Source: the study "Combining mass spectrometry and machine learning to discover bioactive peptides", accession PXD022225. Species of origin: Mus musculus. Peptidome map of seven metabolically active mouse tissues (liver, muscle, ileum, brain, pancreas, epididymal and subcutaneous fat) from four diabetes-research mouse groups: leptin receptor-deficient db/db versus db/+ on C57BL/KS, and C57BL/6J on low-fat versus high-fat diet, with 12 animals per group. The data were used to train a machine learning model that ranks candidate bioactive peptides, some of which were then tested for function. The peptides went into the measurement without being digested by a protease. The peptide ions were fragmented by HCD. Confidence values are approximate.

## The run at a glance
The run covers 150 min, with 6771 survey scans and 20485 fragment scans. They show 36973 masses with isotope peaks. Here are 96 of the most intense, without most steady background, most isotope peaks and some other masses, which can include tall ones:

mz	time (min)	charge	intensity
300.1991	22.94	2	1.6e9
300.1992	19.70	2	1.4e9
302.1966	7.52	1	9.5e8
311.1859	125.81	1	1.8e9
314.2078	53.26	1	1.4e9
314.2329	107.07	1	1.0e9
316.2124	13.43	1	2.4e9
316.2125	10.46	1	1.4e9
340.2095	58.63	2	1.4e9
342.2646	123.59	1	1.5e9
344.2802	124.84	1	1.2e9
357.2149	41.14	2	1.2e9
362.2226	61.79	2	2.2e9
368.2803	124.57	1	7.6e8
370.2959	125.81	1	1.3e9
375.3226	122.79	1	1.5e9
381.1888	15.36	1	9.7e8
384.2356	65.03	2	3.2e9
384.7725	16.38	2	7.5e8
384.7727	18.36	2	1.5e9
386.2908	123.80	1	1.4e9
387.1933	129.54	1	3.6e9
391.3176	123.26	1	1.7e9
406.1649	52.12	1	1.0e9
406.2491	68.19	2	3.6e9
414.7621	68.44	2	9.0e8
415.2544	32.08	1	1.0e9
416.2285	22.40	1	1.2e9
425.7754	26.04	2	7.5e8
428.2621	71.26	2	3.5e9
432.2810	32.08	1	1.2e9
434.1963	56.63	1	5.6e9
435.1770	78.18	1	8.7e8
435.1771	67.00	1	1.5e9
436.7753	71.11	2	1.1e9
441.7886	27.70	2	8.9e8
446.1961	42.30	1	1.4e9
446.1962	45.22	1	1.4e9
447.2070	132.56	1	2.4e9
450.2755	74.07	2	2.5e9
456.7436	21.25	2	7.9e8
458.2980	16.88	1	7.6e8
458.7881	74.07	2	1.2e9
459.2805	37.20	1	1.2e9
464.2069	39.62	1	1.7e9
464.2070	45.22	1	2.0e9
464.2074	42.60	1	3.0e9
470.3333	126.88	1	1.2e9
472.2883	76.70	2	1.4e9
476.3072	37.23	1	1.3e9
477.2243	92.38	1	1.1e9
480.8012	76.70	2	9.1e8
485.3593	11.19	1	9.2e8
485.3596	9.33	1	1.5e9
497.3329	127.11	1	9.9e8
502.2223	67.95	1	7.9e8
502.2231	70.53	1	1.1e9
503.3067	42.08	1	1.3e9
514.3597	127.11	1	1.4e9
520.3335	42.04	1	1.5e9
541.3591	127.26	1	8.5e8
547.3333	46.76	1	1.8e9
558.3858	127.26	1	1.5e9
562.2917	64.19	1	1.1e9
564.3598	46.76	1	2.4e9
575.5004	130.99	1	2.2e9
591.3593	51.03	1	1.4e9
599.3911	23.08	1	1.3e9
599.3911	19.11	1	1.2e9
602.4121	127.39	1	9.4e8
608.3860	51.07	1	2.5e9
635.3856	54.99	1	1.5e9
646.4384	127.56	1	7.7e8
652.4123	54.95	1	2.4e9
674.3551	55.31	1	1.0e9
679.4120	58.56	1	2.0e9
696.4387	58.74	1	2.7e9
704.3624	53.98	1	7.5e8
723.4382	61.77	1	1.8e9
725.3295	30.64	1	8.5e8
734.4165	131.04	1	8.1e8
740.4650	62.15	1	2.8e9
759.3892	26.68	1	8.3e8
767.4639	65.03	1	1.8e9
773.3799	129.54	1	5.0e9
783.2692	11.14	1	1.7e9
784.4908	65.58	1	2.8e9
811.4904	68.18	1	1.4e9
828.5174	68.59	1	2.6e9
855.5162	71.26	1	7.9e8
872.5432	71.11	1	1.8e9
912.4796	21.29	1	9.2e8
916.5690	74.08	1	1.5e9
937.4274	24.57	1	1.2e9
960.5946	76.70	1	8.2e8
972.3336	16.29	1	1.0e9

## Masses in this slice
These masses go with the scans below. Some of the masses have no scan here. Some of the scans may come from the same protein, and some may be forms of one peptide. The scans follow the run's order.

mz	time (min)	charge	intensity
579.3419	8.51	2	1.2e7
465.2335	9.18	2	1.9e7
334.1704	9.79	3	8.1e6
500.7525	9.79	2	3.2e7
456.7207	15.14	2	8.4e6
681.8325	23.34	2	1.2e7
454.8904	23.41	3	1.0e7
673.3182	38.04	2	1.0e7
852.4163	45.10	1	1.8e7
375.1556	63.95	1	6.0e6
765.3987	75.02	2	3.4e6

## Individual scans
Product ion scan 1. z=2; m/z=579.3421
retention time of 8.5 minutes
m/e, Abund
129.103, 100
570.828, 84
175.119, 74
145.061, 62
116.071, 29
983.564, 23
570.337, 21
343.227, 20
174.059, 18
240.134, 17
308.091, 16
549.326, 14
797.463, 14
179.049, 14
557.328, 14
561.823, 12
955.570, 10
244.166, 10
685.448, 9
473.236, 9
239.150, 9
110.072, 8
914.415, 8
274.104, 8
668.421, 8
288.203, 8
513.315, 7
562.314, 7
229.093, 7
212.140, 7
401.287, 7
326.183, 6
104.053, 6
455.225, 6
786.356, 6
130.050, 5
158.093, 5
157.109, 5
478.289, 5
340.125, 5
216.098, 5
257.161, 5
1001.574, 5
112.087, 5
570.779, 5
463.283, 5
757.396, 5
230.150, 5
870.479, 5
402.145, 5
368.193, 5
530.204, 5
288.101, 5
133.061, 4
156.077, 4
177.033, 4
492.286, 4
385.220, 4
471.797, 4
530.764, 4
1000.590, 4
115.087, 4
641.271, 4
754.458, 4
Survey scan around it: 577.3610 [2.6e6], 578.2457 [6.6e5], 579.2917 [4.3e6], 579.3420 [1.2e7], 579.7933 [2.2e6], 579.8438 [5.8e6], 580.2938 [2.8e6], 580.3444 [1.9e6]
Peak assignments: 112.087 = imm. R-17; 157.109 = y1-18; 158.093 = y1-17; 175.119 = y1; 212.140 = internal-TK-18; 216.098 = b3; 230.150 = internal-TK; 288.203 = y2; 326.183 = b4-18; 343.227 = y5^2; 401.287 = y3; 455.225 = b5-18; 463.283 = y7-17^2; 471.797 = y7^2; 473.236 = b5; 492.286 = b9^2; 513.315 = y8-18^2; 570.337 = precursor-18^2; 570.828 = precursor-17^2; 668.421 = y5-17; 685.448 = y5; 757.396 = b7; 797.463 = y6-17; 870.479 = b8; 955.570 = a9; 983.564 = b9
Top hit: GGTKEQRILR
ID confidence: 99%
Source protein: Catechol O-methyltransferase (Comt, O88587)

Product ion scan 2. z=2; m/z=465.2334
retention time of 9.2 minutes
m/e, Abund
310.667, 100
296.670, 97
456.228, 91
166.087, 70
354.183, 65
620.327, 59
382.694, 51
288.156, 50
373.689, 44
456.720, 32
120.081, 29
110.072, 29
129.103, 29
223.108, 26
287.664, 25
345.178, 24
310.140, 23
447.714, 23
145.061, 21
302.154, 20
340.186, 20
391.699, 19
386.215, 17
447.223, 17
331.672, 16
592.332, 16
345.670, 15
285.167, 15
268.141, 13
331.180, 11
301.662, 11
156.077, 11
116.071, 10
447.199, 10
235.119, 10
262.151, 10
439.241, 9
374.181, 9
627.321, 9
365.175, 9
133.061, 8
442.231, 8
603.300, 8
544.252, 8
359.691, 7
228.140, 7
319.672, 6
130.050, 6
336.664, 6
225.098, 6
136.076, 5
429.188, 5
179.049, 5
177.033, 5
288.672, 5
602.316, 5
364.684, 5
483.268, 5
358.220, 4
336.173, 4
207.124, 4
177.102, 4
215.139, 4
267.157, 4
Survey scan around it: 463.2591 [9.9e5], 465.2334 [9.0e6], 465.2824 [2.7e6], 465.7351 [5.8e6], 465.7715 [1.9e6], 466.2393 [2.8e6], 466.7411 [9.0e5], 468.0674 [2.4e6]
Peak assignments: 110.072 = imm. H; 120.081 = imm. F; 145.061 = internal-SG; 166.087 = y1; 207.124 = internal-PH-28; 223.108 = y2; 225.098 = internal-HS; 235.119 = internal-PH; 267.157 = b2-18; 268.141 = b2-17; 285.167 = b2; 301.662 = b5-18^2; 302.154 = b5-17^2; 310.140 = y3; 310.667 = b5^2; 345.178 = b6-18^2; 345.670 = b6-17^2; 354.183 = b6^2; 358.220 = a3; 373.689 = b7-18^2; 374.181 = b7-17^2; 382.694 = b7^2; 386.215 = b3; 429.188 = y4-18; 447.199 = y4; 456.228 = precursor-18^2; 456.720 = precursor-17^2; 483.268 = b4; 544.252 = y5; 592.332 = a5; 602.316 = b5-18; 603.300 = b5-17; 620.327 = b5
Top hit: QRTPHSGF
ID confidence: 99%
Source protein: Interferon-induced transmembrane protein 2 (Ifitm2, Q99J93)

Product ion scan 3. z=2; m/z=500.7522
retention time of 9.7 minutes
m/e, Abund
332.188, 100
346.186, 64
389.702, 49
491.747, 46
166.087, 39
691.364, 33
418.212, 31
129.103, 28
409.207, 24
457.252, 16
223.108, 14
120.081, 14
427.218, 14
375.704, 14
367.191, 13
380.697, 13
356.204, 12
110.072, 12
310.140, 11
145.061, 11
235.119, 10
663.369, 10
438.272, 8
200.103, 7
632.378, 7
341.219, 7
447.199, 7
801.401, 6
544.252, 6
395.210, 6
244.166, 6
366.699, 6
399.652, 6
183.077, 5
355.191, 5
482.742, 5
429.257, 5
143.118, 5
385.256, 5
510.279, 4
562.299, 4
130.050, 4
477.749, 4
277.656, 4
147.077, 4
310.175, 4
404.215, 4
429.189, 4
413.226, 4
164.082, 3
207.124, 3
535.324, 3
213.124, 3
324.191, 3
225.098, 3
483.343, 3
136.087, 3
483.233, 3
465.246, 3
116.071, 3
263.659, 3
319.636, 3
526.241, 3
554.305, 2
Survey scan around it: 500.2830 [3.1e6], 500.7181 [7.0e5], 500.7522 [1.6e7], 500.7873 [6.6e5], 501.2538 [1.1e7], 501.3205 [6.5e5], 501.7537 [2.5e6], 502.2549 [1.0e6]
Against scan 2, the neutral mass is about 71.04 Da heavier. Recurring here: that scan's y1, y2, y3, y4 and y5. Shifted by that mass, divided by the ion's charge: scan 2's b2 to 356.204 (b3 here), b3 to 457.252 (b4 here), b4 to 554.305 (b5 here), b5 to 691.364 (b6 here), b5^2 to 346.186 (b6^2 here).
Peak assignments: 110.072 = imm. H; 120.081 = imm. F; 145.061 = internal-SG; 166.087 = y1; 183.077 = b2-17; 200.103 = b2; 207.124 = internal-PH-28; 223.108 = y2; 225.098 = internal-HS; 235.119 = internal-PH; 277.656 = b5^2; 310.140 = y3; 346.186 = b6^2; 356.204 = b3; 380.697 = b7-18^2; 389.702 = b7^2; 409.207 = b8-18^2; 418.212 = b8^2; 429.189 = y4-18; 429.257 = a4; 447.199 = y4; 457.252 = b4; 491.747 = precursor-18^2; 526.241 = y5-18; 544.252 = y5; 554.305 = b5; 663.369 = a6; 691.364 = b6; 801.401 = y7
Top hit: AQRTPHSGF
ID confidence: 99%
Source protein: Interferon-induced transmembrane protein 2 (Ifitm2, Q99J93)

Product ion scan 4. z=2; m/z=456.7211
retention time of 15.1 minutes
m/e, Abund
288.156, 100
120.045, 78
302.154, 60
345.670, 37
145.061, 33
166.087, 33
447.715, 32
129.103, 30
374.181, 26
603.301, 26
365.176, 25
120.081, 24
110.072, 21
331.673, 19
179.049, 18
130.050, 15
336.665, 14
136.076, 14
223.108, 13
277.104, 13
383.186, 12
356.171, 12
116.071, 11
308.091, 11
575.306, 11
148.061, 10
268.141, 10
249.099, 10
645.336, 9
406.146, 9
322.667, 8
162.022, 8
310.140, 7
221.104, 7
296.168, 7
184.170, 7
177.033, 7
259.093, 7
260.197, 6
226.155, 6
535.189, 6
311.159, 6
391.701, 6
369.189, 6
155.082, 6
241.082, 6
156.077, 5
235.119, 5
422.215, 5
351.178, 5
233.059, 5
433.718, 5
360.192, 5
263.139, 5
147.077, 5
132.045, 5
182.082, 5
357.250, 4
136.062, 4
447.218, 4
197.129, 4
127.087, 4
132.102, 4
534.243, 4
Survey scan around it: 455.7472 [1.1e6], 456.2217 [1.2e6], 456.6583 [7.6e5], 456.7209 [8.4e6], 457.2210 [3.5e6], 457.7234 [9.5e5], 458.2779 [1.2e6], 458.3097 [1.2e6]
Against scan 2, this peptide measures about 17.02 Da lighter. Shared peaks include that scan's y1, y2 and y3. Shifted by that mass, divided by the ion's charge: scan 2's b2 to 268.141, b3 to 369.189, b5 to 603.301, b5^2 to 302.154, b6^2 to 345.670.
Peak assignments: 110.072 = imm. H; 120.081 = imm. F; 166.087 = y1; 223.108 = y2; 268.141 = b2; 302.154 = b5^2; 310.140 = y3; 336.665 = b6-18^2; 345.670 = b6^2; 351.178 = b3-18; 365.176 = b7-18^2; 369.189 = b3; 374.181 = b7^2; 447.715 = precursor-18^2; 575.306 = a5; 603.301 = b5
Top hit: (pyro)-QRTPHSGF
ID confidence: 98%
Source protein: Interferon-induced transmembrane protein 2 (Ifitm2, Q99J93)

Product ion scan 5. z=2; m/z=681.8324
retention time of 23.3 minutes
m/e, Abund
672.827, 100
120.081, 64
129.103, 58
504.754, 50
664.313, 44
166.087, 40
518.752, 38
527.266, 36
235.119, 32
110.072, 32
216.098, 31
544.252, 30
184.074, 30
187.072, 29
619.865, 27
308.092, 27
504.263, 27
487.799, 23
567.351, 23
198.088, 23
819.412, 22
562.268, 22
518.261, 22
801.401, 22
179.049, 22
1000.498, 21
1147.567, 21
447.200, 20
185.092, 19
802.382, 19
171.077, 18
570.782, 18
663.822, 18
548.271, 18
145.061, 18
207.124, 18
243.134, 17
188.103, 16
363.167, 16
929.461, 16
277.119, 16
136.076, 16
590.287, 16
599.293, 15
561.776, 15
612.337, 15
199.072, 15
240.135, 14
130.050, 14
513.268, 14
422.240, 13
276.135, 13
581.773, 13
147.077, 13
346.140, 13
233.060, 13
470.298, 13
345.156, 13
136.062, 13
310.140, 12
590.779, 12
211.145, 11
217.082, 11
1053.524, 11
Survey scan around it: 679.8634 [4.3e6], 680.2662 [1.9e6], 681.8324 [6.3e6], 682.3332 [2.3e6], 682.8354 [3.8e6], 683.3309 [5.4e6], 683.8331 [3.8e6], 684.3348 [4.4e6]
Compared with scan 3, this peptide measures about 362.16 Da heavier. Recurring here: that scan's y1, y3, y4, y5 and y7. Moved by the same mass, divided by the ion's charge: scan 3's b2 to 562.268 (b5 here), b4 to 819.412 (b7 here), b6 to 1053.524 (b9 here), b6^2 to 527.266 (b9^2 here), b7^2 to 570.782 (b10^2 here).
Peak assignments: 110.072 = imm. H; 120.081 = imm. F; 145.061 = internal-SG; 166.087 = y1; 188.103 = a2; 198.088 = b2-18; 199.072 = b2-17; 207.124 = internal-PH-28; 216.098 = b2; 235.119 = internal-PH; 310.140 = y3; 345.156 = b3-18; 346.140 = b3-17; 363.167 = b3; 447.200 = y4; 518.261 = b9-18^2; 518.752 = b9-17^2; 527.266 = b9^2; 544.252 = y5; 561.776 = b10-18^2; 562.268 = b5; 570.782 = b10^2; 590.287 = b11-18^2; 590.779 = b11-17^2; 599.293 = b11^2; 672.827 = precursor-18^2; 801.401 = y7; 802.382 = b7-17; 819.412 = b7; 929.461 = y8; 1000.498 = y9; 1053.524 = b9; 1147.567 = y10
Top hit: QSFAQRTPHSGF
ID confidence: 99%
Source protein: Interferon-induced transmembrane protein 2 (Ifitm2, Q99J93)

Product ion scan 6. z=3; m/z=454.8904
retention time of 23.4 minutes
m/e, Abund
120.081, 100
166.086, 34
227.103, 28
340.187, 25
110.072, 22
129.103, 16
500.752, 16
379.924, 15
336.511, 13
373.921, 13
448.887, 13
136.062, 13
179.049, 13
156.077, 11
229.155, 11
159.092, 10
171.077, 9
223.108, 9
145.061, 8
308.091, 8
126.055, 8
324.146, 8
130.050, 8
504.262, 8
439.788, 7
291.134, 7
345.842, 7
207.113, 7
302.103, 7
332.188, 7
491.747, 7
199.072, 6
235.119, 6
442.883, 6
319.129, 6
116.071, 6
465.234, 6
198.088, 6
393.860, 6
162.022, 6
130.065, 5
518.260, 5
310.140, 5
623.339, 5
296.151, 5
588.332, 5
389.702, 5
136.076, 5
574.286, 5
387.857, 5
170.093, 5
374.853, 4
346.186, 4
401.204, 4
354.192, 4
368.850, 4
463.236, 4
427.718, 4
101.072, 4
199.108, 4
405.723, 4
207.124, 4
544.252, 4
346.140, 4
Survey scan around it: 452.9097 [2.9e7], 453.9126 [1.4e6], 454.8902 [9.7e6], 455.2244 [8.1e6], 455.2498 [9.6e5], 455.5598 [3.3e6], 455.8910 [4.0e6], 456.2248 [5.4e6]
Same neutral mass as scan 5, at another charge and at about the same time. The peaks in common include scan 5's y1, y3 and y5.
Peak assignments: 101.072 = a1; 110.072 = imm. H; 120.081 = imm. F; 166.086 = y1; 198.088 = b2-18; 199.072 = b2-17; 223.108 = y2; 310.140 = y3; 346.140 = b3-17; 401.204 = y7^2; 448.887 = precursor-18^3; 465.234 = y8^2; 491.747 = y9-18^2; 500.752 = y9^2; 518.260 = b9-18^2; 544.252 = y5; 574.286 = y10^2
Top hit: QSFAQRTPHSGF
ID confidence: 99%
Source protein: Interferon-induced transmembrane protein 2 (Ifitm2, Q99J93)

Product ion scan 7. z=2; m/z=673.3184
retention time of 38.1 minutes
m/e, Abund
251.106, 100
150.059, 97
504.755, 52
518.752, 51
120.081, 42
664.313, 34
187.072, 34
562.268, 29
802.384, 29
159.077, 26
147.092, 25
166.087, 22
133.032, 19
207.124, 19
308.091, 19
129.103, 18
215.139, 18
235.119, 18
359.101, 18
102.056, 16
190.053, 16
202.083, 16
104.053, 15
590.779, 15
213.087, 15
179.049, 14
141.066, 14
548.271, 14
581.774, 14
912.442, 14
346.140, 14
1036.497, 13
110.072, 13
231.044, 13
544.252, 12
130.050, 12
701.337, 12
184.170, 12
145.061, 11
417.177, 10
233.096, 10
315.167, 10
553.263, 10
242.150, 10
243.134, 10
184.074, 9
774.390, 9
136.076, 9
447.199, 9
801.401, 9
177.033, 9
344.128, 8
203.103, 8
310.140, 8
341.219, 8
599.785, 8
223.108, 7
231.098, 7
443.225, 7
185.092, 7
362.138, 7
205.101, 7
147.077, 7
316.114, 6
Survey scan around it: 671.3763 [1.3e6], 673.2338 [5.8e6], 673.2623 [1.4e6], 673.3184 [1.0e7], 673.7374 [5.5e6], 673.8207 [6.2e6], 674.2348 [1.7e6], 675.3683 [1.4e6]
Compared with scan 6, this peptide measures about 17.03 Da lighter. Recurring here: that scan's y1, y2, y3 and y5.
Peak assignments: 110.072 = imm. H; 120.081 = imm. F; 166.087 = y1; 223.108 = y2; 310.140 = y3; 346.140 = b3; 417.177 = b4; 447.199 = y4; 518.752 = b9^2; 544.252 = y5; 553.263 = b10-18^2; 562.268 = b10^2; 581.774 = b11-18^2; 590.779 = b11^2; 664.313 = precursor-18^2; 701.337 = b6; 774.390 = a7; 801.401 = y7; 802.384 = b7; 1036.497 = b9
Top hit: (pyro)-QSFAQRTPHSGF
ID confidence: 99%
Source protein: Interferon-induced transmembrane protein 2 (Ifitm2, Q99J93)

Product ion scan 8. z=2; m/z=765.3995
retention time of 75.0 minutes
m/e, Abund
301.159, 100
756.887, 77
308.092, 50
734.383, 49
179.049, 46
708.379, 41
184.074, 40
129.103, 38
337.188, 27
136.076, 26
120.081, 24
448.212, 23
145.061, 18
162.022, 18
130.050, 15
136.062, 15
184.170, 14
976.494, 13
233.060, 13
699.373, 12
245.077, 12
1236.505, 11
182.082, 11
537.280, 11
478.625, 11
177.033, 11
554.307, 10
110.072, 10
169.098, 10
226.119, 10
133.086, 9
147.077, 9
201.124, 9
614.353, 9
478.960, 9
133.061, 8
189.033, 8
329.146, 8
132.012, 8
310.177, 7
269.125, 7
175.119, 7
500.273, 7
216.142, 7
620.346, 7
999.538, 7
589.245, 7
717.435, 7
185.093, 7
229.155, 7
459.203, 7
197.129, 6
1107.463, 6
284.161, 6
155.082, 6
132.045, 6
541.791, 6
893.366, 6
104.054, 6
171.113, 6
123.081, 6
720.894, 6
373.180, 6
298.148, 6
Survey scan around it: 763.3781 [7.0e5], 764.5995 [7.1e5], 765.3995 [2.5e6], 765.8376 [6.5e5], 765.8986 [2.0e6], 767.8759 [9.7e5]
Peak assignments: 104.054 = imm. M; 120.081 = imm. F; 133.061 = y1; 337.188 = internal-APPA; 459.203 = b3; 537.280 = b9^2; 554.307 = y5; 589.245 = b4-17; 614.353 = y11^2; 699.373 = b12^2; 708.379 = y7-18; 756.887 = precursor-17^2; 976.494 = b8
Top hit: (ac)-MERFVVTAPPARN
ID confidence: 90%
Source protein: CGG triplet repeat-binding protein 1 (Cggbp1, Q8BHG9)

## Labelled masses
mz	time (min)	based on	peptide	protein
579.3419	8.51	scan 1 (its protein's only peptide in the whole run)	GGTKEQRILR	Comt (rests on one peptide)
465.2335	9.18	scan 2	QRTPHSGF	Ifitm2
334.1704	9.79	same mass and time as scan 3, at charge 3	AQRTPHSGF	Ifitm2
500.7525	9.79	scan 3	AQRTPHSGF	Ifitm2
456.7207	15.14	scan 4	(pyro)-QRTPHSGF	Ifitm2
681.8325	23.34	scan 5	QSFAQRTPHSGF	Ifitm2
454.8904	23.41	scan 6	QSFAQRTPHSGF	Ifitm2
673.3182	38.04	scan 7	(pyro)-QSFAQRTPHSGF	Ifitm2
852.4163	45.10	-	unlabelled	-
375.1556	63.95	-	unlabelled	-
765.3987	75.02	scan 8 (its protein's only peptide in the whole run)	(ac)-MERFVVTAPPARN	Cggbp1 (rests on one peptide)

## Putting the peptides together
- Scans 2, 3, 4, 5, 6 and 7: 3 peptides of Interferon-induced transmembrane protein 2 (Ifitm2, Q99J93). These scans cover residues 133-144 of its 144 residues.